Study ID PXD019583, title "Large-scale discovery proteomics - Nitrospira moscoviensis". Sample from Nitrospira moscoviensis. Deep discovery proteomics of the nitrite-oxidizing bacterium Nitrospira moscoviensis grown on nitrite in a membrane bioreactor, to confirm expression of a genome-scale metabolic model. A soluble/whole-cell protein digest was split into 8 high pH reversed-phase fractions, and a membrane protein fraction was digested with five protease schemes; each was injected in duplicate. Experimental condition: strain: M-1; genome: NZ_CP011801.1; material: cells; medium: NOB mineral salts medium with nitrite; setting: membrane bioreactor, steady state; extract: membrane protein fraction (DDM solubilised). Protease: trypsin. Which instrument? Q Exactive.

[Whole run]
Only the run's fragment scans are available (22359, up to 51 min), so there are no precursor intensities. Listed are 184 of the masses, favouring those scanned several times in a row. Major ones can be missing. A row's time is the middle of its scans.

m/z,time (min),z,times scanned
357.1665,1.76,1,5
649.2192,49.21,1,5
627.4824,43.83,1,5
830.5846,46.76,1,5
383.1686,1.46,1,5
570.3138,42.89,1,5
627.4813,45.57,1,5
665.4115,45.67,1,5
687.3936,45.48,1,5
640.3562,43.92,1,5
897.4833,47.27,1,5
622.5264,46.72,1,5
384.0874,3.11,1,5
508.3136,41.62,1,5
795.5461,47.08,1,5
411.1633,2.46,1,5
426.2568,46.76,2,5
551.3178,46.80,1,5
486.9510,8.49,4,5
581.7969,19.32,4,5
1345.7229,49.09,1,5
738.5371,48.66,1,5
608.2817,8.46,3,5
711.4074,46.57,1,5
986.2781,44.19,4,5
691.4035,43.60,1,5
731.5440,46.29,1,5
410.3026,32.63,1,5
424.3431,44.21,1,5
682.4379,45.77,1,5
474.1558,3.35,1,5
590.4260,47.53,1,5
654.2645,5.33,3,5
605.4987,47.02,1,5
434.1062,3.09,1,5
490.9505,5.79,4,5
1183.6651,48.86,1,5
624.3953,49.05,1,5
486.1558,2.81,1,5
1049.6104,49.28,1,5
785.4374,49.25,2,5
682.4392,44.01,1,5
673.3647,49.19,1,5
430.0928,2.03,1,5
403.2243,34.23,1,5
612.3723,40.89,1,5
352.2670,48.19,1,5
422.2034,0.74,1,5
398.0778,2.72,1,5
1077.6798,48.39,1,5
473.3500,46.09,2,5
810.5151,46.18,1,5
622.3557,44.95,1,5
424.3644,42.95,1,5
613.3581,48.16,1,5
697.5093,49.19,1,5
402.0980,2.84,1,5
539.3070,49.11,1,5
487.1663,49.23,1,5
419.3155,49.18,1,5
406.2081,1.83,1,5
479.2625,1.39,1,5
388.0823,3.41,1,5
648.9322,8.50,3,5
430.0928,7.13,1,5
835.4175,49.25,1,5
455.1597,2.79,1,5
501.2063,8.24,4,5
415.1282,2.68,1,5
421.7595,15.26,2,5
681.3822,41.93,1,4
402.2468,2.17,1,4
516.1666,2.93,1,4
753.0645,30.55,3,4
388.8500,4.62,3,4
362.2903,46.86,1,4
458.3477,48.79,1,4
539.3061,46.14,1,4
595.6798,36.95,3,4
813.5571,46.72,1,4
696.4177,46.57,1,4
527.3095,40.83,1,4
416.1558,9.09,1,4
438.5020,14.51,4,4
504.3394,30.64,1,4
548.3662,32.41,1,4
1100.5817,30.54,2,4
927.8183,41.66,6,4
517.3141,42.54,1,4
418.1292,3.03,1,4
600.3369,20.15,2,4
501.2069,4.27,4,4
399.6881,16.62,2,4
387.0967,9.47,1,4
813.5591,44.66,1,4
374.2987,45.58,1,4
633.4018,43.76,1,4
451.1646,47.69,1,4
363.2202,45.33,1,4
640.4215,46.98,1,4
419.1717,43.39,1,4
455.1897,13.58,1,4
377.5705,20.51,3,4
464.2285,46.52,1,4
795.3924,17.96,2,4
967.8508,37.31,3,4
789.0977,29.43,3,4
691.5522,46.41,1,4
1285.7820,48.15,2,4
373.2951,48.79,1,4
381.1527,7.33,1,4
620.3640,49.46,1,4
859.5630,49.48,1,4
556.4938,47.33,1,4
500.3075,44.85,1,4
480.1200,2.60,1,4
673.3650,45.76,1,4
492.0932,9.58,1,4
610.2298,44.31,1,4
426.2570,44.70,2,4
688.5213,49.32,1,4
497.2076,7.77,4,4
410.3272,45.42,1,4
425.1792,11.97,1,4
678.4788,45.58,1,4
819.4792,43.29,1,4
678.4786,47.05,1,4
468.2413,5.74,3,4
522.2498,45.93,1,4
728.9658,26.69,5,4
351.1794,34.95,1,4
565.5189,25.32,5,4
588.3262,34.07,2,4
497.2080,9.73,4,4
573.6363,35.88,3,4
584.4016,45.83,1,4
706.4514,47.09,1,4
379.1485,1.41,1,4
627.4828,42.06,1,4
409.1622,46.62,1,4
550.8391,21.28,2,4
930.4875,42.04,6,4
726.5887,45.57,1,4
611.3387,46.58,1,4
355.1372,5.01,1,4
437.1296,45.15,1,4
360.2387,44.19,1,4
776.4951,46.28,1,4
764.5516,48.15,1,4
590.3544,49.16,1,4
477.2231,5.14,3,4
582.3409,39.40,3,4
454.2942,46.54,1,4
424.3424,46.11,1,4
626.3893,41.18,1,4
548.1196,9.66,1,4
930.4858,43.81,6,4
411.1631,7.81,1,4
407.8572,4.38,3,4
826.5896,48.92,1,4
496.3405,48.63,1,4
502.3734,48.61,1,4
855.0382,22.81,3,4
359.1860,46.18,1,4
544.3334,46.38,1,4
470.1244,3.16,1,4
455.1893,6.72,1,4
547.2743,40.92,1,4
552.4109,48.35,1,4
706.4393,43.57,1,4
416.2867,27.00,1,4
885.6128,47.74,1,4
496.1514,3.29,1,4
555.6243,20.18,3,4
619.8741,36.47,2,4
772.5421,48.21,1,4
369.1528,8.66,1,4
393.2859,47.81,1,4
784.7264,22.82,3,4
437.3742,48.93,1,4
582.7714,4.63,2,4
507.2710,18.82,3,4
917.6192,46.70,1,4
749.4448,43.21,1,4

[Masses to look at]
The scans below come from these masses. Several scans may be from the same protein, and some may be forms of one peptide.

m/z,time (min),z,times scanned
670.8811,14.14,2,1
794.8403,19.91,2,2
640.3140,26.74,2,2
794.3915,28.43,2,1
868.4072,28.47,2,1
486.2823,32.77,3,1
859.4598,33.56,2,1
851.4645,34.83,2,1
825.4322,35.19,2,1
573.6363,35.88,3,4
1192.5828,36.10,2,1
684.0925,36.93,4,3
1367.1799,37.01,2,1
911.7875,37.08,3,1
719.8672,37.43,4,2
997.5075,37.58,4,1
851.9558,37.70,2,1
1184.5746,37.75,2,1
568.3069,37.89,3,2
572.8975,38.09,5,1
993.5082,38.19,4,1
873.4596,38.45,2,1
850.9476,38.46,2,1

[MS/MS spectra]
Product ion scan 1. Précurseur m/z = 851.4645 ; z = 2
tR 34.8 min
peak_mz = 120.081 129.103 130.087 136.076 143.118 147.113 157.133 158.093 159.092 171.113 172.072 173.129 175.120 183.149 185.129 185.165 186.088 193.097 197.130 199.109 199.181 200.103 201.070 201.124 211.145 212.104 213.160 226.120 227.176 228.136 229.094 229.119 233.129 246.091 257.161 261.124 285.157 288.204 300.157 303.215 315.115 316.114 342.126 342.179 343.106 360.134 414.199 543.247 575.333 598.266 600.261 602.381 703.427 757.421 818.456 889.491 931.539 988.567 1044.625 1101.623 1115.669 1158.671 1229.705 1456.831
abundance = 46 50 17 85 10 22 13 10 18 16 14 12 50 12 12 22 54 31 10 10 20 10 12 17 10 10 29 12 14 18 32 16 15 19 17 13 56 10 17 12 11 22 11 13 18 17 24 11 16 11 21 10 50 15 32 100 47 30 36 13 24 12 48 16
Identified fragments: y1 +K (147.113), y2 +R (303.215), y4 +WI (602.381), y5 +T (703.427), y6 +D (818.456), y7 +L (931.539), y8 +L (1044.625), y9 +A (1115.669), y10 +N (1229.705), y13 +GGI (1456.831), b2 +MN (246.091), b4 +GG (360.134), y1-H2O (129.103), y1-NH3 (130.087), b4-H2O (342.126), b4-NH3 (343.106), internal GGI (228.136), internal NGG (229.094), internal GIN (285.157), internal NGGI (342.179), Imm-W (159.092)
Matches:
* MNGGINALLDTWIRK 0.99

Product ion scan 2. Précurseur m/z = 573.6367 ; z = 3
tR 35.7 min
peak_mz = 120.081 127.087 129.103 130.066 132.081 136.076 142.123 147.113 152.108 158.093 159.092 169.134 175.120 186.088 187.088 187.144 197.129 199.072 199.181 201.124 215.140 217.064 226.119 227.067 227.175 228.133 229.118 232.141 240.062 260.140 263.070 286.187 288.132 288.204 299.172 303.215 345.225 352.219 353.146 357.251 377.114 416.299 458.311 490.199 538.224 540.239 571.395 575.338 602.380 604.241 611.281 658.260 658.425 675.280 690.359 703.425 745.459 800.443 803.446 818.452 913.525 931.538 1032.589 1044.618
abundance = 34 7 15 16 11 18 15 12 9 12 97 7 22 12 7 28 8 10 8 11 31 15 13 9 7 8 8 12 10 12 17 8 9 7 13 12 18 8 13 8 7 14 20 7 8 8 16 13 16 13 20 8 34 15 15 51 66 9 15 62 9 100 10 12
Compared with scan 1, this peptide measures about 16.97 Da heavier. Recurring here: that scan's y1, y2, y4, y5, y6, y7 and y8. Moved by the same mass: that scan's b2 to 263.070, b4 to 377.114.
Identified fragments: y1 +K (147.113), y2 +R (303.215), y3 +I (416.299), y4 +W (602.380), y5 +T (703.425), y5(2+) (352.219), y6 +D (818.452), y7 +L (931.538), y8 +L (1044.618), b2 +M(ox)N(deam) (263.070), b4 +GG (377.114), b5 +I (490.199), b6 +N (604.241), b7 +A (675.280), y1-H2O (129.103), y2-NH3 (286.187), y6-H2O (800.443), y7-H2O (913.525), b2-CH4SO (199.072), b6-CH4SO (540.239), b7-CH4SO (611.281), internal NA-CO (158.093), internal NA (186.088), internal LL-CO (199.181), internal LD-CO (201.124), internal LL (227.175), internal IN (228.133), internal LD (229.118), internal INA (299.172), Imm-W (159.092)
Matches:
* M(ox)N(deam)GGINALLDTWIRK 0.99

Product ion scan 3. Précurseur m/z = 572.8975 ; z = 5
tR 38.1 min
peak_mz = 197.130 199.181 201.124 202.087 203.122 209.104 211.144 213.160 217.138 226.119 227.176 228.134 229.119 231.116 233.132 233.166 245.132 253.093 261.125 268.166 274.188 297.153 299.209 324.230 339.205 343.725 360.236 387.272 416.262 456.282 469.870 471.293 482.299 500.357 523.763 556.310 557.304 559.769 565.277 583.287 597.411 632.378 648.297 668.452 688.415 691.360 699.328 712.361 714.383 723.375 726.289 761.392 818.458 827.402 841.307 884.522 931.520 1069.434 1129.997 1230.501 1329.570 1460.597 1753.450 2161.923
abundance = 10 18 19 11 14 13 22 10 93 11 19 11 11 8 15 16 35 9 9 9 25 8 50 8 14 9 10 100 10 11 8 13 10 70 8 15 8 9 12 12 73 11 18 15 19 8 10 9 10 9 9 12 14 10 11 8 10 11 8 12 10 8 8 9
Identified fragments: y2 +VR (274.188), y3 +L (387.272), y4 +I (500.357), y5 +P (597.411), y5(2+) (299.209), y6 +A (668.452), y8 +TD (884.522), b2 +IM (245.132), a2 (217.138), internal IL-CO (199.181), internal DI-CO (201.124), internal MV-CO (203.122), internal PI (211.144), internal LV (213.160), internal IL (227.176), internal DI (229.119), internal MV (231.116), internal HD (253.093), internal PIL (324.230)
Matches:
* IMVDENMHDIDFLKQFTDAPILVR 0.90

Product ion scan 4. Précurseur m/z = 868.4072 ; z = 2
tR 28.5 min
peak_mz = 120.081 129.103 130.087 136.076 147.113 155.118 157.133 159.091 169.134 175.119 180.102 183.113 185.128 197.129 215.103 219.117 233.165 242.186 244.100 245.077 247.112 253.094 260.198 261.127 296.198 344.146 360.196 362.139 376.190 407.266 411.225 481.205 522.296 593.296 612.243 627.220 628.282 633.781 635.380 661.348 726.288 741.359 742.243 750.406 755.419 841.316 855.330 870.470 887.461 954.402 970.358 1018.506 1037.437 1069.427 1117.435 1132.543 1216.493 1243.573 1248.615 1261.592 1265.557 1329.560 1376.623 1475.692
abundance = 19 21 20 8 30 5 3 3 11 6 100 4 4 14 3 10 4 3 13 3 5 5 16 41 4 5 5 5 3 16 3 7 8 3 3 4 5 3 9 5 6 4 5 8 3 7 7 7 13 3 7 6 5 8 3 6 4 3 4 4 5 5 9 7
Identified fragments: y1 +K (147.113), y2 +L (260.198), y3 +F (407.266), y4 +D (522.296), y5 +I (635.380), y6 +D (750.406), y7 +H (887.461), y8 +M (1018.506), y9 +N (1132.543), y10 +E (1261.592), y11 +D (1376.623), y12 +V (1475.692), b2 +IM(ox) (261.127), b3 +V (360.196), b11 (1329.560), y1-H2O (129.103), y1-NH3 (130.087), y2-H2O (242.186), y10-H2O (1243.573), b2-CH4SO (197.129), b3-CH4SO (296.198), b4-CH4SO (411.225), b9-CH4SO (1037.437), b11-CH4SO (1265.557), internal VDE (344.146), internal M(ox)VD (362.139), internal IDF (376.190), internal HDID (481.205), Imm-F (120.081)
Matches:
* IM(ox)VDENMHDIDFLK 0.99

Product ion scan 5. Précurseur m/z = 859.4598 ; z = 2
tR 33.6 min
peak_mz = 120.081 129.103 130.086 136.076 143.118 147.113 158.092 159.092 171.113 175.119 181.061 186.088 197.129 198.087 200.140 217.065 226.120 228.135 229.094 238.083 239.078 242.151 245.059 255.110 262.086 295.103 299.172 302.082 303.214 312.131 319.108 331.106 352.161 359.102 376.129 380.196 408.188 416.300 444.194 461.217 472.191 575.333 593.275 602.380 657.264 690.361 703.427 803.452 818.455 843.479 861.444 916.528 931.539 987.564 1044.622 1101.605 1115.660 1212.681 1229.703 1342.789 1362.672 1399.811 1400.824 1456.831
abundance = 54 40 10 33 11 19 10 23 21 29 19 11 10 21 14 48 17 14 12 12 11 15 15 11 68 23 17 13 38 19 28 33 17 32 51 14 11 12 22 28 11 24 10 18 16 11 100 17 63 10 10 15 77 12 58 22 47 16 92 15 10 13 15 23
Against scan 2, this peptide measures about 0.98 Da lighter. Recurring here: that scan's y1, y2, y3, y4, y5, y6, y7 and y8. Shifted by that mass: that scan's b2 to 262.086, b4 to 376.129.
Identified fragments: y1 +K (147.113), y2 +R (303.214), y3 +I (416.300), y4 +W (602.380), y5 +T (703.427), y6 +D (818.455), y7 +L (931.539), y8 +L (1044.622), y9 +A (1115.660), y10 +N (1229.703), y11 +I (1342.789), y12 +G (1399.811), y13 +G (1456.831), b2 +M(ox)N (262.086), b3 +G (319.108), b4 +G (376.129), y1-H2O (129.103), y1-NH3 (130.086), y10-NH3 (1212.681), b2-CH4SO (198.087), b2-NH3 (245.059), b3-CH4SO (255.110), b3-NH3 (302.082), b4-CH4SO (312.131), b4-NH3 (359.102), b5-NH3 (472.191), b7-NH3 (657.264), internal GI-CO (143.118), internal NA-CO (158.092), internal GI (171.113), internal NA (186.088), internal IN-CO (200.140), internal IN (228.135), internal NGG (229.094), internal INA (299.172), Imm-W (159.092), y12 13C (1400.824)
Matches:
* M(ox)NGGINALLDTWIRK 0.99

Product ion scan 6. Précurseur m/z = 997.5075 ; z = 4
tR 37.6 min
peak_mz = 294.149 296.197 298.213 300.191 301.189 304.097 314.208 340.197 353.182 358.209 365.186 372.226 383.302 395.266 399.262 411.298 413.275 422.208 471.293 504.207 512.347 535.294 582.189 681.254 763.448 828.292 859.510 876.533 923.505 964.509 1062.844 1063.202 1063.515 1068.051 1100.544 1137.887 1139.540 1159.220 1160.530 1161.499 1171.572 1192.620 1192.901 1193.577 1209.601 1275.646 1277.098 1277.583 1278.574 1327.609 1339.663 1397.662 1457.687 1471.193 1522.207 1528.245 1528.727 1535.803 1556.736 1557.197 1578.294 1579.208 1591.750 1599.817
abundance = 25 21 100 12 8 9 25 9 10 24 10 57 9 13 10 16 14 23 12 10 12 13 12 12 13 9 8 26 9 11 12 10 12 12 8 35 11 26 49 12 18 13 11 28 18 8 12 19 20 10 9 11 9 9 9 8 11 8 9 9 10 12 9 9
Identified fragments: y2 +M(ox)K (294.149), y3 +A (365.186), y4 +G (422.208), y5 +L (535.294), y9 (923.505), y30(3+) (1159.220), y31(3+) +T (1192.901), b3 +VVV (298.213), b4 +I (411.298), b5 +T (512.347), y3-CH4SO (301.189), y4-CH4SO (358.209), y5-CH4SO (471.293), y9-CH4SO (859.510), a4 (383.302), internal VIT-H2O (296.197), internal VIT (314.208), internal VVIT (413.275), internal PEYN (504.207)
Matches:
* VVVITPEYNPTAYRADYWMPLRPESDGALFLGAM(ox)K 0.60
* none of these 0.40

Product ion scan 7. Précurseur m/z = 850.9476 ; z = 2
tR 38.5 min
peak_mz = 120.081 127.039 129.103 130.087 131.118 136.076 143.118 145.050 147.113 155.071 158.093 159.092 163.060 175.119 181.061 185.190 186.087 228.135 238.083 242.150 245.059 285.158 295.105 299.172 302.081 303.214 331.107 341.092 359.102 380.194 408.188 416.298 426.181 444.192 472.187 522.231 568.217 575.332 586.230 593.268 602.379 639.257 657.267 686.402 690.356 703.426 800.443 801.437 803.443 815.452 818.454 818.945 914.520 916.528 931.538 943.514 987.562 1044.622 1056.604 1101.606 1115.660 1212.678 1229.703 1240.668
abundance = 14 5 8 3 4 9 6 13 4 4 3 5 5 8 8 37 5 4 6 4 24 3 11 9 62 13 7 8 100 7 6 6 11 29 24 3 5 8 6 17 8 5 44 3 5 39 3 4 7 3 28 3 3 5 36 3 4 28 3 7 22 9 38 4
Compared with scan 5, this peptide measures about 17.02 Da lighter. Recurring here: that scan's y3, y4, y5, y6, y7, y8, y9 and y10. Shifted by that mass: scan 5's b2 to 245.059, b3 to 302.081, b4 to 359.102.
Identified fragments: y1 +K (147.113), y2 +R (303.214), y3 +I (416.298), y4 +W (602.379), y5 +T (703.426), y6 +D (818.454), y7 +L (931.538), y8 +L (1044.622), y9 +A (1115.660), y10 +N (1229.703), b2 +M(ox)N(-nh3) (245.059), b3 +G (302.081), b4 +G (359.102), b5 +I (472.187), b6 +N (586.230), b7 +A (657.267), y1-H2O (129.103), y1-NH3 (130.087), y5-NH3 (686.402), y6-H2O (800.443), y10-NH3 (1212.678), b2-CH4SO (181.061), b3-CH4SO (238.083), b4-CH4SO (295.105), b4-H2O (341.092), b5-CH4SO (408.188), b6-CH4SO (522.231), b6-H2O (568.217), b7-CH4SO (593.268), b7-H2O (639.257), a4 (331.107), a5 (444.192), parent-CH4SO(2+) (818.945), internal NA-CO (158.093), internal NA (186.087), internal IN (228.135), internal GIN (285.158), internal INA (299.172), Imm-W (159.092)
Matches:
* M(ox)N(-nh3)GGINALLDTWIRK 0.75
* none of these 0.25

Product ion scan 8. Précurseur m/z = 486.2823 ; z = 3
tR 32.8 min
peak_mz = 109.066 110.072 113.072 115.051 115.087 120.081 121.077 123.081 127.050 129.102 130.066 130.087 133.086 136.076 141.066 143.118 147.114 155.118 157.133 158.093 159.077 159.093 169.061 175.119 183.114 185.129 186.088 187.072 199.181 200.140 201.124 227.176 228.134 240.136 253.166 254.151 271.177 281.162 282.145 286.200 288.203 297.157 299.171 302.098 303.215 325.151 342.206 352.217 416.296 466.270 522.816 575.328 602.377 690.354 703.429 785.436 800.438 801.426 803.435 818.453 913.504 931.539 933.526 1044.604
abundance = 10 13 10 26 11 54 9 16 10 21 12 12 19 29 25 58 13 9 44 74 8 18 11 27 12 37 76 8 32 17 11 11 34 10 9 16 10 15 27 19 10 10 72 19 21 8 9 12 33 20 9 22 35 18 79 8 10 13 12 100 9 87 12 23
Relative to scan 1, the neutral mass is about 245.09 Da lighter. Shared peaks include scan 1's y1, y2, y4, y5, y6, y7 and y8.
Identified fragments: y1 +K (147.114), y2 +R (303.215), y3 +I (416.296), y4 +W (602.377), y5 +T (703.429), y5(2+) (352.217), y6 +D (818.453), y7 +L (931.539), y7(2+) (466.270), y8 +L (1044.604), y8(2+) (522.816), b2 +GG (115.051), b3 +I (228.134), y1-H2O (129.102), y1-NH3 (130.087), y6-H2O (800.438), y6-NH3 (801.426), b4-NH3 (325.151), a3 (200.140), internal INA (299.171), internal LLD (342.206), Imm-W (159.093)
Matches:
* GGINALLDTWIRK 0.99

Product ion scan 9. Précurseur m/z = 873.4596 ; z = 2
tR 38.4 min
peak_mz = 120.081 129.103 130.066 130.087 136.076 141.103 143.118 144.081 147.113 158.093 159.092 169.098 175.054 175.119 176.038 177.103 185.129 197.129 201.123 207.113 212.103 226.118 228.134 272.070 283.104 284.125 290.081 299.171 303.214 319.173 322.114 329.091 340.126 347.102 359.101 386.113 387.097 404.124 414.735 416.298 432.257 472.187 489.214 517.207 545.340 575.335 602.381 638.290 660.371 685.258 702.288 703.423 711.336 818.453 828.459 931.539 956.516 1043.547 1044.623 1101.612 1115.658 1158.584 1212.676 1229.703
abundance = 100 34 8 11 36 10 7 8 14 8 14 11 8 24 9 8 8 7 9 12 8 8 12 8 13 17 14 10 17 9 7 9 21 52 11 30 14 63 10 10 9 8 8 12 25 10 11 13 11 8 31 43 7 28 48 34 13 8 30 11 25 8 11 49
Compared with scan 5, this peptide measures about 28.00 Da heavier. Shared peaks include that scan's y3, y4, y5, y6, y7, y8, y9 and y10. Shifted by that mass: that scan's b2 to 290.081, b3 to 347.102, b4 to 404.124.
Identified fragments: y1 +K (147.113), y2 +R (303.214), y3 +I (416.298), y4 +W (602.381), y5 +T (703.423), y6 +D (818.453), y7 +L (931.539), y8 +L (1044.623), y9 +A (1115.658), y10 +N (1229.703), b1 +(fo)-M(ox) (176.038), b2 +N (290.081), b3 +G (347.102), b4 +G (404.124), b5 +I (517.207), b7 +NA (702.288), y1-H2O (129.103), y1-NH3 (130.087), y10-NH3 (1212.676), b2-H2O (272.070), b3-CH4SO (283.104), b3-H2O (329.091), b4-CH4SO (340.126), b4-H2O (386.113), b4-NH3 (387.097), b7-CH4SO (638.290), b7-NH3 (685.258), a5 (489.214), internal AL (185.129), internal IN (228.134), internal INA (299.171), Imm-W (159.092)
Matches:
* (fo)-M(ox)NGGINALLDTWIRK 0.90

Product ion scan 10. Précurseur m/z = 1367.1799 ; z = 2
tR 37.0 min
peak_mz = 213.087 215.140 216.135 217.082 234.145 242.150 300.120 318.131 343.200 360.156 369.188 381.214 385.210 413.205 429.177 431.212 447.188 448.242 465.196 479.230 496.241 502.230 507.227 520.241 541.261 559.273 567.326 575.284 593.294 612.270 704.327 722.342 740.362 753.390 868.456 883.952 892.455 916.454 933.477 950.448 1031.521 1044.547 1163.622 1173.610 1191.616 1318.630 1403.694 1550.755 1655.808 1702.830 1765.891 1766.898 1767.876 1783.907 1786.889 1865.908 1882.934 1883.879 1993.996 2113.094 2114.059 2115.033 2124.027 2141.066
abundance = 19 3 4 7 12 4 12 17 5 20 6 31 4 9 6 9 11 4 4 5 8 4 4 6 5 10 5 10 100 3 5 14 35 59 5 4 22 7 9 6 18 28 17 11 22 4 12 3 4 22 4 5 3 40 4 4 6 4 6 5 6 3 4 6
Identified fragments: y2 +SK (234.145), y3 +F (381.214), y4 +D (496.241), y5 +P (593.294), y6 +F (740.362), y7 +K (868.456), y8 +Y (1031.521), y15 (1783.907), y15(2+) (892.455), b2 +TD (217.082), b3 +T (318.131), b4 +L (431.212), b5 +Q (559.273), b6 +Y (722.342), b8 +LD (950.448), b11 +PRD (1318.630), b15 (1702.830), b16 +Y (1865.908), b17 +K (1993.996), b18 +F (2141.066), y2-H2O (216.135), y5-H2O (575.284), y15-H2O (1765.891), b3-H2O (300.120), b4-H2O (413.205), b5-H2O (541.261), b6-H2O (704.327), b18-NH3 (2124.027), internal DP (213.087), internal TL (215.140), internal LQ (242.150), internal TLQ (343.200), internal FPD (360.156), internal DPR (369.188), internal DVVA (385.210), internal PDFS (447.188), internal FPDF (507.227), internal QYLD (520.241), internal PRDVV (567.326), y15-H2O 13C (1766.898)
Matches:
* TDTLQYLDPRDVVADYKFPDFSK 0.99

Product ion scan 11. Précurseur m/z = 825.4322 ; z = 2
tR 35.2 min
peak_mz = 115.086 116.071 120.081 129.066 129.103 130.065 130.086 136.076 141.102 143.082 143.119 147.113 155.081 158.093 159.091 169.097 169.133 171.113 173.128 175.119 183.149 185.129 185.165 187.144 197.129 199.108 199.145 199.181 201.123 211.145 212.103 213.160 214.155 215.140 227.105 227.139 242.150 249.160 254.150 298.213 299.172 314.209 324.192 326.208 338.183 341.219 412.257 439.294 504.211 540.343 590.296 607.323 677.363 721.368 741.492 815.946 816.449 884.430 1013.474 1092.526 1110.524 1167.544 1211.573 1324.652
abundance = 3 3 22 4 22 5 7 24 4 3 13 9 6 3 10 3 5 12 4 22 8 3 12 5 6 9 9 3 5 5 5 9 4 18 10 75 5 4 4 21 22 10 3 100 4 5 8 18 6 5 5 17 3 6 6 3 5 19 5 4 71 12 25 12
Identified fragments: y1 +R (175.119), y2 +Y (338.183), y5 +PTA (607.323), y6 +N (721.368), y7 +Y (884.430), y8 +E (1013.474), y9 +P (1110.524), y10 +T (1211.573), y11 +I (1324.652), b2 +(fo)-VV (227.139), b3 +V (326.208), b4 +I (439.294), b5 +T (540.343), y1-NH3 (158.093), y5-NH3 (590.296), y9-H2O (1092.526), a2 (199.145), a3 (298.213), internal TP-CO (171.113), internal VI-CO (185.165), internal IT-CO (187.144), internal IT-H2O (197.129), internal TP (199.108), internal NP (212.103), internal VI (213.160), internal IT (215.140), internal PE (227.105), internal VIT (314.209), internal PEYN (504.211), Imm-Y (136.076)
Matches:
* (fo)-VVVITPEYNPTAYR 0.90

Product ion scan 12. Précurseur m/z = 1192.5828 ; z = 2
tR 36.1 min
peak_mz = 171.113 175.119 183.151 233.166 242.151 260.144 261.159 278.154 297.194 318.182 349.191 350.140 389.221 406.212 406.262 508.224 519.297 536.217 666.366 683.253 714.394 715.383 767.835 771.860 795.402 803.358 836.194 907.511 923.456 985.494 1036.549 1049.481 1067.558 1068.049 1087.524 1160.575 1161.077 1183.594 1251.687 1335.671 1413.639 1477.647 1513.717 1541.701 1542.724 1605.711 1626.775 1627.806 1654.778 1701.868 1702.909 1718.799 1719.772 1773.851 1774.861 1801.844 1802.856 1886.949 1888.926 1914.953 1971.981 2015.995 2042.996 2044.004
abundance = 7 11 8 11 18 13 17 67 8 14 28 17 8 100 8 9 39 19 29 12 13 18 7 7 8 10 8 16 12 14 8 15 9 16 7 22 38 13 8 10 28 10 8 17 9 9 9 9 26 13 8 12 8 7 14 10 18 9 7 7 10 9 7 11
Identified fragments: y2 +MK (278.154), y3 +A (349.191), y4 +G (406.212), y5 +L (519.297), y6 +F (666.366), y9 +GAL (907.511), y13 (1335.671), b3 +ADY (350.140), b4 +W (536.217), b5 +M(ox) (683.253), b8 +PLR (1049.481), b12 (1477.647), b13(2+) +G (767.835), b14 +A (1605.711), b14(2+) (803.358), b15 +L (1718.799), y2-H2O (260.144), b8-CH4SO (985.494), b14-CH4SO (1541.701), b17-CH4SO (1914.953), b19-CH4SO (2042.996), a4 (508.224), parent-CH4SO(2+) (1160.575), internal LG (171.113), internal LF-CO (233.166), internal GAL (242.151), internal LF (261.159), internal FLG (318.182), internal GALF (389.221), parent-CH4SO(2+) 13C (1161.077), b19-CH4SO 13C (2044.004)
Matches:
* ADYWM(ox)PLRPESDGALFLGAMK 0.99

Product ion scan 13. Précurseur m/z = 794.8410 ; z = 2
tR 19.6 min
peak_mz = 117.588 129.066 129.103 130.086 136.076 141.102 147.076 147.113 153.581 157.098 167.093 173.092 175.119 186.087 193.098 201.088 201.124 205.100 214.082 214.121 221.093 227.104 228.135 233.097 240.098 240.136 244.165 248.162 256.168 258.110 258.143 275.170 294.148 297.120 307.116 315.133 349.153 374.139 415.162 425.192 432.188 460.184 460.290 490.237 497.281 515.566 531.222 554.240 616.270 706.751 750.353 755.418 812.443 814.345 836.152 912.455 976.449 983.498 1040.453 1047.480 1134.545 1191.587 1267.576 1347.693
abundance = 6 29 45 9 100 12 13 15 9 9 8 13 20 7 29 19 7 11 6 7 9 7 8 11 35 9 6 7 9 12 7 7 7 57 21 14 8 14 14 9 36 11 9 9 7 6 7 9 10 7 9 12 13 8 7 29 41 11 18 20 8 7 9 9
Identified fragments: y1 +K (147.113), y2 +M(ox) (294.148), y3 +M (425.192), y4 +E (554.240), y6 +M(ox)I (814.345), y8 +PE (1040.453), b2 +EQ (258.110), b3 +G (315.133), y1-H2O (129.103), y1-NH3 (130.086), y4-CH4SO (490.237), y6-CH4SO (750.353), y8-CH4SO (976.449), y11-CH4SO (1267.576), b2-H2O (240.098), b3-H2O (297.120), b4-H2O (460.184), b5-H2O (531.222), internal QGY (349.153), internal PEM(ox) (374.139), internal PEM(ox)IE (616.270), Imm-Y (136.076)
Matches:
* EQGYAPEM(ox)IEMM(ox)K 0.90
* EQGYAPEM(ox)IEM(ox)MK 0.10

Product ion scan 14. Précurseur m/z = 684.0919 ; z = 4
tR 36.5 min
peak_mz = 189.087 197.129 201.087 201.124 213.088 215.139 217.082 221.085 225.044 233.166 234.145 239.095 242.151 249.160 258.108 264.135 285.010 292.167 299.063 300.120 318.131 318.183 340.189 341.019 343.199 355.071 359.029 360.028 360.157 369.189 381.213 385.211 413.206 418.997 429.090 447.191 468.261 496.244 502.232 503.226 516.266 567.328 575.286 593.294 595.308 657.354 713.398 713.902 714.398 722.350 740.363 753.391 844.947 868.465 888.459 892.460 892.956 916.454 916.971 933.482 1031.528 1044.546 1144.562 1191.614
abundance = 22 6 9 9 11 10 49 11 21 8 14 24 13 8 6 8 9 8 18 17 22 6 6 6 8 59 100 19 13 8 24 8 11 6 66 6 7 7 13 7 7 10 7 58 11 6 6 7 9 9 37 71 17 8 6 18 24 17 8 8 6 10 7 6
Same neutral mass as scan 10, in a different charge state and at about the same time. The peaks in common include scan 10's y2, y3, y4, y5, y6, y7, y8 and y15(2+).
Identified fragments: y2 +SK (234.145), y3 +F (381.213), y4 +D (496.244), y5 +P (593.294), y6 +F (740.363), y7 +K (868.465), y8 +Y (1031.528), y8(2+) (516.266), y15(2+) (892.460), y15(3+) (595.308), b2 +TD (217.082), b3 +T (318.131), y5-H2O (575.286), y6-H2O (722.350), b3-H2O (300.120), b4-H2O (413.206), a2 (189.087), internal TLQ (343.199), internal FPD (360.157), internal DPR (369.189), internal DVVA (385.211), internal PDFS (447.191), internal PRDV (468.261), internal PRDVV (567.328), y15(2+) 13C (892.956)
Matches:
* TDTLQYLDPRDVVADYKFPDFSK 0.90

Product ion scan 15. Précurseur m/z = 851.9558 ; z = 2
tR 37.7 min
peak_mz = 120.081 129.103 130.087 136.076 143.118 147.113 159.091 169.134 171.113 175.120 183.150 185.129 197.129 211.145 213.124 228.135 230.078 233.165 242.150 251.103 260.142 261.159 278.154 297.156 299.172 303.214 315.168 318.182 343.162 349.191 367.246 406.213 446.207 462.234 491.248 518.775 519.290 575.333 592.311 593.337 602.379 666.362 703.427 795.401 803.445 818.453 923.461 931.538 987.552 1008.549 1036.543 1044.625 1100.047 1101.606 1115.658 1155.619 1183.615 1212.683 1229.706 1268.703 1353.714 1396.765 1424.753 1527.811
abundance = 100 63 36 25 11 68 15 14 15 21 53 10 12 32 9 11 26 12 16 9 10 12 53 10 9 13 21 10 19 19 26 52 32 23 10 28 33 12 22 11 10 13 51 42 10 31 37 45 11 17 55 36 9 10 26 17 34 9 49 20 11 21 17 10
Relative to scan 1, this peptide measures about 0.98 Da heavier. Recurring here: scan 1's y2, y4, y5, y6, y7, y8, y9 and y10.
Identified fragments: y1 +K (147.113), y2 +R (303.214), y4 +WI (602.379), y5 +T (703.427), y6 +D (818.453), y7 +L (931.538), y8 +L (1044.625), y9 +A (1115.658), y10 +N (1229.706), y1-H2O (129.103), y1-NH3 (130.087), y10-NH3 (1212.683), internal GGI (228.135), internal N(deam)GG (230.078), internal INA (299.172), internal N(deam)GGI (343.162), Imm-W (159.091)
Matches:
* MN(deam)GGINALLDTWIRK 0.90

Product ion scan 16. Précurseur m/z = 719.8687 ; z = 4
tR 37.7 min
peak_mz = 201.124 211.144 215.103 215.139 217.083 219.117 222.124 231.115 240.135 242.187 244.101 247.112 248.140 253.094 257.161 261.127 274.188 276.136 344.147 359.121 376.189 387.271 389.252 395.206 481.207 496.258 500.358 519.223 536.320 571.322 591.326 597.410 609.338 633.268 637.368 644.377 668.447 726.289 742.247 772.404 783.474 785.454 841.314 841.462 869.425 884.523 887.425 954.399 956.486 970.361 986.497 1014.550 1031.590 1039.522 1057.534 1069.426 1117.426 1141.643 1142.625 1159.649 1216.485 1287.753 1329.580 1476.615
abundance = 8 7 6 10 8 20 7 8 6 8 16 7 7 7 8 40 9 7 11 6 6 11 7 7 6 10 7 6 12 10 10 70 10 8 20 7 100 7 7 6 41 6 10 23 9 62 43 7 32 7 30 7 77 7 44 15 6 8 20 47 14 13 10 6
Against scan 3, the neutral mass is about 15.99 Da heavier. The peaks in common include that scan's y2, y3, y4, y5, y6 and y8. Shifted by that mass: that scan's b2 to 261.127.
Identified fragments: y2 +VR (274.188), y3 +L (387.271), y4 +I (500.358), y5 +P (597.410), y6 +A (668.447), y7 +D (783.474), y8 +T (884.523), y9 +F (1031.590), y10 +Q (1159.649), y11 +K (1287.753), y11(2+) (644.377), y17(2+) (1014.550), b2 +IM(ox) (261.127), b12 (1476.615), y2-NH3 (257.161), y10-H2O (1141.643), y10-NH3 (1142.625), y10-H2O(2+) (571.322), internal PI (211.144), internal VD (215.103), internal TD (217.083), internal M(ox)V-CO (219.117), internal LK (242.187), internal M(ox)V (247.112), internal QF-CO (248.140), internal HD (253.094), internal QF (276.136), internal VDE (344.147), internal DEN (359.121), internal IDF (376.189), internal HDID (481.207)
Matches:
* IM(ox)VDENMHDIDFLKQFTDAPILVR 0.99

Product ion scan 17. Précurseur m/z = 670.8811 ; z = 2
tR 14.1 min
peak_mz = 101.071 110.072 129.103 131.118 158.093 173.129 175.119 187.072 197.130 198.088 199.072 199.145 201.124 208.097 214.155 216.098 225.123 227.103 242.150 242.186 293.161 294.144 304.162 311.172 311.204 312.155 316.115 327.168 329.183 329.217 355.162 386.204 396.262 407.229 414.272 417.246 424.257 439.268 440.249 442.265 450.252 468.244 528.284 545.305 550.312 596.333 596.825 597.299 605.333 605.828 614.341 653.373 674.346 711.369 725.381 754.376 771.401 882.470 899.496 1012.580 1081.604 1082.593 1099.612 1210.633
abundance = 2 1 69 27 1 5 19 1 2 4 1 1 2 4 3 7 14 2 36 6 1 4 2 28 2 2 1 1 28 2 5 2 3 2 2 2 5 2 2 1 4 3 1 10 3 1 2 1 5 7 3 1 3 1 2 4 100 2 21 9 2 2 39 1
Identified fragments: y1 +R (175.119), y2 +E (304.162), y3 +I (417.246), y4 +Q (545.305), y5 +E (674.346), y6 +P (771.401), y6(2+) (386.204), y7 +K (899.496), y7(2+) (450.252), y8 +L (1012.580), y9 +S (1099.612), y9(2+) (550.312), y10(2+) +Q (614.341), b2 +IQ (242.150), b3 +S (329.183), b4 +L (442.265), y1-NH3 (158.093), y4-NH3 (528.284), y6-NH3 (754.376), y7-NH3 (882.470), y9-H2O (1081.604), y9-NH3 (1082.593), y10-H2O(2+) (605.333), y10-NH3(2+) (605.828), b2-NH3 (225.123), b3-H2O (311.172), b3-NH3 (312.155), b4-H2O (424.257), a2 (214.155), a4 (414.272), internal SL-CO (173.129), internal QS-H2O (198.088), internal SL (201.124), internal QS (216.098), internal PE (227.103), internal LK (242.186), internal SLK (329.217), internal PEQ (355.162), internal PEQI (468.244), Imm-Q (101.071)
Matches:
* IQSLKPEQIER 0.99

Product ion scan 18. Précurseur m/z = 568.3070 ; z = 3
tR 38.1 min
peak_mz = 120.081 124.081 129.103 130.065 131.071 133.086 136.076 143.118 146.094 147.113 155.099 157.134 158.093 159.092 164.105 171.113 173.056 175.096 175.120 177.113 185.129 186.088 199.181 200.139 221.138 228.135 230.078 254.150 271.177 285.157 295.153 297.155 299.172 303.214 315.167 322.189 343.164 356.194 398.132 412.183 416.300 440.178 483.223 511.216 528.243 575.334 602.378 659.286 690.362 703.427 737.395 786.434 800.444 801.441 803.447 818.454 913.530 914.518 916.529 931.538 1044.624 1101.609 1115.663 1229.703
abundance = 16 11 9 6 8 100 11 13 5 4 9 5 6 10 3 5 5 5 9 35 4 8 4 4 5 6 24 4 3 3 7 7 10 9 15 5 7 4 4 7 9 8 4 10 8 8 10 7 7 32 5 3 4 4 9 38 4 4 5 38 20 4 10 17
The same neutral mass as scan 15, at another charge and at about the same time. Recurring here: that scan's y2, y4, y5, y6, y7, y8, y9 and y10.
Identified fragments: y1 +K (147.113), y2 +R (303.214), y3 +I (416.300), y4 +W (602.378), y5 +T (703.427), y6 +D (818.454), y7 +L (931.538), y8 +L (1044.624), y9 +A (1115.663), y10 +N (1229.703), y14(2+) (786.434), b7 (659.286), y1-H2O (129.103), y3-NH3(2+) (200.139), y6-H2O (800.444), y7-H2O (913.530), y7-NH3 (914.518), internal GGI (228.135), internal N(deam)GG (230.078), internal GIN (285.157), internal INA (299.172), internal N(deam)GGI (343.164), internal GINA (356.194), Imm-W (159.092)
Matches:
* MN(deam)GGINALLDTWIRK 0.98

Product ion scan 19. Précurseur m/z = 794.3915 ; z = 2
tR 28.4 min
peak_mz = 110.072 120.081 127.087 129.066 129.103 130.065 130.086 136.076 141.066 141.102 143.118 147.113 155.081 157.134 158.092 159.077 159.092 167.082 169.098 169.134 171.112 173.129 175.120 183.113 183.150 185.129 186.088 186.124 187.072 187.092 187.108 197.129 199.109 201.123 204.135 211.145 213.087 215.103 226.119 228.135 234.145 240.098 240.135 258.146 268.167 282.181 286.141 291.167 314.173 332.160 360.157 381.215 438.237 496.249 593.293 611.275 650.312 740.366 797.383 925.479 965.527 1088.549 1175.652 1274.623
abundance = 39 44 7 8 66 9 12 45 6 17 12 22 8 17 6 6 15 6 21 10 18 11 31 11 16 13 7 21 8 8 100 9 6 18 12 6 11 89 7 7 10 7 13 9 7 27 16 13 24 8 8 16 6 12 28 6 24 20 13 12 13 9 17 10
Against scan 14, the neutral mass is about 1145.57 Da lighter. The peaks in common include scan 14's y2, y3, y4, y5 and y6.
Identified fragments: y1 +K (147.113), y2 +S (234.145), y3 +F (381.215), y4 +D (496.249), y5 +P (593.293), y6 +F (740.366), y7 +K(cam) (925.479), y8 +Y (1088.549), y10 +AD (1274.623), b2 +DV (215.103), b3 +V (314.173), y1-H2O (129.103), y1-NH3 (130.086), a2 (187.108), internal VA-CO (143.118), internal AD-CO (159.077), internal VA (171.112), internal AD (187.072), internal PD (213.087), internal VAD (286.141), internal FPD (360.157), Imm-F (120.081), Imm-Y (136.076)
Matches:
* DVVADYK(cam)FPDFSK 0.70
* none of these 0.30

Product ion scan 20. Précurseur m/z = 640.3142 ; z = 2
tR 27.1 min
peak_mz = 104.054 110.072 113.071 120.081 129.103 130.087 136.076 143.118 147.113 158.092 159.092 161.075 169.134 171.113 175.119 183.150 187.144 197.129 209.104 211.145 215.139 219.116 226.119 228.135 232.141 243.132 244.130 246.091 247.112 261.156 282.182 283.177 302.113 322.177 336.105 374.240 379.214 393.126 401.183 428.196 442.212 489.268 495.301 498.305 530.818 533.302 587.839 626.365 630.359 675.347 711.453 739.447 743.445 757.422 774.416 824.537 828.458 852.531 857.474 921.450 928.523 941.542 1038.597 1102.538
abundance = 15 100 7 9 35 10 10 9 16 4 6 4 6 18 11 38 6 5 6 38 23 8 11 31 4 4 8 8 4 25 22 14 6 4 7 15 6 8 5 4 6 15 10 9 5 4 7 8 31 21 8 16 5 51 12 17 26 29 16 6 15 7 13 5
Identified fragments: y1 +K (147.113), y2 +N (261.156), y3 +L (374.240), y4 +D (489.268), y5 +W (675.347), y6 +V (774.416), y7 +M(ox) (921.450), b2 +LG (171.113), b3 +G (228.135), y1-H2O (129.103), y1-NH3 (130.087), y2-NH3 (244.130), y10-CH4SO (1102.538), b5-CH4SO (442.212), a2 (143.118), internal GGM (246.091), internal GMM(ox) (336.105), internal GGMM(ox) (393.126), internal VWD (401.183), Imm-M (104.054), Imm-W (159.092)
Matches:
* LGGMM(ox)VWDLNK 0.98
Probably mixed in: RLLDAGLLHANLPTVTGR (3+, m/z 639.71): y1 (175.119), y2 (232.141), b4 (498.305), y5 (533.302), b6 (626.365), y6 (630.359), b7 (739.447), y7 (743.445), b8 (852.531), y9 (928.523)

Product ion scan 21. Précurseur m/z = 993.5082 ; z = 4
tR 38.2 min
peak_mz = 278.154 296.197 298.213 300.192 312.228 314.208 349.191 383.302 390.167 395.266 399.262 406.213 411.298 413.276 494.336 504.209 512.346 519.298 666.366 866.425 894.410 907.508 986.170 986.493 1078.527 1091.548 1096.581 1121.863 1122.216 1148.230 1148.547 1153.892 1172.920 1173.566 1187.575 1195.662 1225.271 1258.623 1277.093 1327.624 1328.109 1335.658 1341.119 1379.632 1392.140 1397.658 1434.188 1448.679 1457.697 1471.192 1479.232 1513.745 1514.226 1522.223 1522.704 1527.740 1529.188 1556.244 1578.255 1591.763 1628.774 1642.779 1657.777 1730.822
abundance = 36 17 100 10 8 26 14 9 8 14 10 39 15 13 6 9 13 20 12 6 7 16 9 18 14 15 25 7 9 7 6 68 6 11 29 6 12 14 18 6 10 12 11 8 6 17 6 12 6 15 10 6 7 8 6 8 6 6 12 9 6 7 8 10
Against scan 12, this peptide measures about 1586.85 Da heavier. Recurring here: scan 12's y2, y3, y4, y5, y6, y9 and y13.
Identified fragments: y2 +MK (278.154), y3 +A (349.191), y4 +G (406.213), y5 +L (519.298), y6 +F (666.366), y9 +GAL (907.508), y13 (1335.658), y19(2+) (1091.548), y28(3+) (1078.527), y30(3+) +PE (1153.892), y31(3+) +T (1187.575), y32(3+) +I (1225.271), b3 +VVV (298.213), b4 +I (411.298), b5 +T (512.346), b5-H2O (494.336), a4 (383.302), internal VIT-H2O (296.197), internal VVI (312.228), internal VIT (314.208), internal PEY (390.167), internal VVIT (413.276), internal PEYN (504.209)
Matches:
* VVVITPEYNPTAYRADYWMPLRPESDGALFLGAMK 0.90

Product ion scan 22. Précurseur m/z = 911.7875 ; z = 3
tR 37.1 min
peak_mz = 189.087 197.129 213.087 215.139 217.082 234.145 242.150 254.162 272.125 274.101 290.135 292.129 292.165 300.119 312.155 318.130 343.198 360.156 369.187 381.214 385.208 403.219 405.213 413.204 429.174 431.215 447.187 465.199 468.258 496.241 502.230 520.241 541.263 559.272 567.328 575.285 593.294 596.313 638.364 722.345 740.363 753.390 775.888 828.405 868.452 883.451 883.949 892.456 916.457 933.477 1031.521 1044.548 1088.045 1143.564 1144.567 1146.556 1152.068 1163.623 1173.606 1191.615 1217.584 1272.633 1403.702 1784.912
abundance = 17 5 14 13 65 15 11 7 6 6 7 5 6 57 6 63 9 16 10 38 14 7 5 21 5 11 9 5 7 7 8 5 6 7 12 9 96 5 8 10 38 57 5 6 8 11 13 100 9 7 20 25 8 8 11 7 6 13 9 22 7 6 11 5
Same neutral mass as scan 14, in a different charge state. The peaks in common include that scan's y2, y3, y4, y5, y6, y7, y8 and y15(2+).
Identified fragments: y2 +SK (234.145), y3 +F (381.214), y4 +D (496.241), y5 +P (593.294), y6 +F (740.363), y7 +K (868.452), y8 +Y (1031.521), y9 +D (1146.556), y10 +A (1217.584), y15(2+) (892.456), y18(2+) +YLD (1088.045), y19(2+) +Q (1152.068), b2 +TD (217.082), b3 +T (318.130), b4 +L (431.215), b5 +Q (559.272), y5-H2O (575.285), y15-H2O(2+) (883.451), y15-NH3(2+) (883.949), y19-NH3(2+) (1143.564), b3-H2O (300.119), b4-H2O (413.204), b5-H2O (541.263), a2 (189.087), a3 (290.135), a4 (403.219), internal TL-H2O (197.129), internal DP (213.087), internal TL (215.139), internal LQ (242.150), internal PR (254.162), internal QY (292.129), internal YK (292.165), internal TLQ (343.198), internal FPD (360.156), internal DPR (369.187), internal DVVA (385.208), internal LQY (405.213), internal PDFS (447.187), internal PRDV (468.258), internal QYLD (520.241), internal PRDVV (567.328), internal PRDVVA (638.364)
Matches:
* TDTLQYLDPRDVVADYKFPDFSK 0.99

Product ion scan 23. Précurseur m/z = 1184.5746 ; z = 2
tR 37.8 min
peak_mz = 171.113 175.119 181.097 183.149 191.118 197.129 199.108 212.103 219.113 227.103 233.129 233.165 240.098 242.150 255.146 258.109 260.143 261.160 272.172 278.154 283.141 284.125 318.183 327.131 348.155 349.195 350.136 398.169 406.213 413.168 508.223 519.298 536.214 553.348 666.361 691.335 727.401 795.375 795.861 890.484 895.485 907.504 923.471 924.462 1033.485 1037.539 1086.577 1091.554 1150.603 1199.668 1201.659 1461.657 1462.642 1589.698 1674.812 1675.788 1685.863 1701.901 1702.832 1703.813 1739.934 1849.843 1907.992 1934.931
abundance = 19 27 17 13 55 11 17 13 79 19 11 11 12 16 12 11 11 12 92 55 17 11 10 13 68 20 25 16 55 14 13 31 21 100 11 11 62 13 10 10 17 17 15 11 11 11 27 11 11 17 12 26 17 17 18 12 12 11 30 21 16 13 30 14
Compared with scan 12, the neutral mass is about 16.02 Da lighter. Shared peaks include that scan's b3, b4, y2, y3, y4, y5, y6 and y9. Moved by the same mass: scan 12's b8 to 1033.485, b12 to 1461.657, b14 to 1589.698.
Identified fragments: y2 +MK (278.154), y3 +A (349.195), y4 +G (406.213), y5 +L (519.298), y6 +F (666.361), y9 +GAL (907.504), y16 (1701.901), y19(2+) +YWM (1091.554), b3 +ADY (350.136), b4 +W (536.214), b8 (1033.485), b12 (1461.657), b14 +GA (1589.698), b16 +LF (1849.843), y2-H2O (260.143), y9-NH3 (890.484), a4 (508.223), internal GAL (242.150), internal FLG (318.183)
Matches:
* ADYWMPLRPESDGALFLGAMK 0.90

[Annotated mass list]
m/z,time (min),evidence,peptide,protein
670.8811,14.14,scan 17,IQSLKPEQIER,"Putative Nitrite oxidoreductase, alpha subunit (A0A0K2GJY5)"
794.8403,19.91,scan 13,EQGYAPEM(ox)IEMM(ox)K (site uncertain),"Putative Nitrite oxidoreductase, alpha subunit (A0A0K2GJY5)"
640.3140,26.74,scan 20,LGGMM(ox)VWDLNK,"Putative Nitrite oxidoreductase, alpha subunit (A0A0K2GJY5)"
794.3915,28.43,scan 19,DVVADYK(cam)FPDFSK (uncertain),"Putative Nitrite oxidoreductase, alpha subunit (A0A0K2GJY5), if the peptide is right"
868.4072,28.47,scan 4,IM(ox)VDENMHDIDFLK,"Putative Nitrite oxidoreductase, alpha subunit (A0A0K2GJY5)"
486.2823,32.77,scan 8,GGINALLDTWIRK,"Putative Nitrite oxidoreductase, alpha subunit (A0A0K2GJY5)"
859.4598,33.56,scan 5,M(ox)NGGINALLDTWIRK,"Putative Nitrite oxidoreductase, alpha subunit (A0A0K2GJY5)"
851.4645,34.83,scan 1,MNGGINALLDTWIRK,"Putative Nitrite oxidoreductase, alpha subunit (A0A0K2GJY5)"
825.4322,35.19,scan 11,(fo)-VVVITPEYNPTAYR,"Putative Nitrite oxidoreductase, alpha subunit (A0A0K2GJY5)"
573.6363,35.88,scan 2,M(ox)N(deam)GGINALLDTWIRK,"Putative Nitrite oxidoreductase, alpha subunit (A0A0K2GJY5)"
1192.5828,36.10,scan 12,ADYWM(ox)PLRPESDGALFLGAMK,"Putative Nitrite oxidoreductase, alpha subunit (A0A0K2GJY5)"
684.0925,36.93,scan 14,TDTLQYLDPRDVVADYKFPDFSK,"Putative Nitrite oxidoreductase, alpha subunit (A0A0K2GJY5)"
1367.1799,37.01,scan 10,TDTLQYLDPRDVVADYKFPDFSK,"Putative Nitrite oxidoreductase, alpha subunit (A0A0K2GJY5)"
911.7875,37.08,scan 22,TDTLQYLDPRDVVADYKFPDFSK,"Putative Nitrite oxidoreductase, alpha subunit (A0A0K2GJY5)"
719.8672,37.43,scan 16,IM(ox)VDENMHDIDFLKQFTDAPILVR,"Putative Nitrite oxidoreductase, alpha subunit (A0A0K2GJY5)"
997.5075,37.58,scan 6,VVVITPEYNPTAYRADYWMPLRPESDGALFLGAM(ox)K (uncertain),"Putative Nitrite oxidoreductase, alpha subunit (A0A0K2GJY5), if the peptide is right"
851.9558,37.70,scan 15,MN(deam)GGINALLDTWIRK,"Putative Nitrite oxidoreductase, alpha subunit (A0A0K2GJY5)"
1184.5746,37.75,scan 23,ADYWMPLRPESDGALFLGAMK,"Putative Nitrite oxidoreductase, alpha subunit (A0A0K2GJY5)"
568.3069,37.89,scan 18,MN(deam)GGINALLDTWIRK,"Putative Nitrite oxidoreductase, alpha subunit (A0A0K2GJY5)"
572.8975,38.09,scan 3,IMVDENMHDIDFLKQFTDAPILVR,"Putative Nitrite oxidoreductase, alpha subunit (A0A0K2GJY5)"
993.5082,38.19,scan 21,VVVITPEYNPTAYRADYWMPLRPESDGALFLGAMK,"Putative Nitrite oxidoreductase, alpha subunit (A0A0K2GJY5)"
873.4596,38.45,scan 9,(fo)-M(ox)NGGINALLDTWIRK,"Putative Nitrite oxidoreductase, alpha subunit (A0A0K2GJY5)"
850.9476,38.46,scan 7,M(ox)N(-nh3)GGINALLDTWIRK (uncertain),"Putative Nitrite oxidoreductase, alpha subunit (A0A0K2GJY5), if the peptide is right"

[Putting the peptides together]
- Scans 1, 2, 3, 4, 5, 8, 9, 10, 11, 12, 13, 14, 15, 16, 17, 18, 20, 21, 22 and 23: 11 peptides of Putative Nitrite oxidoreductase, alpha subunit (NITMOv2_4538, A0A0K2GJY5). These scans cover residues 203-215, 242-256, 331-412 and 418-439 of its 1145 residues. Scans 6, 7 and 19 may belong here too.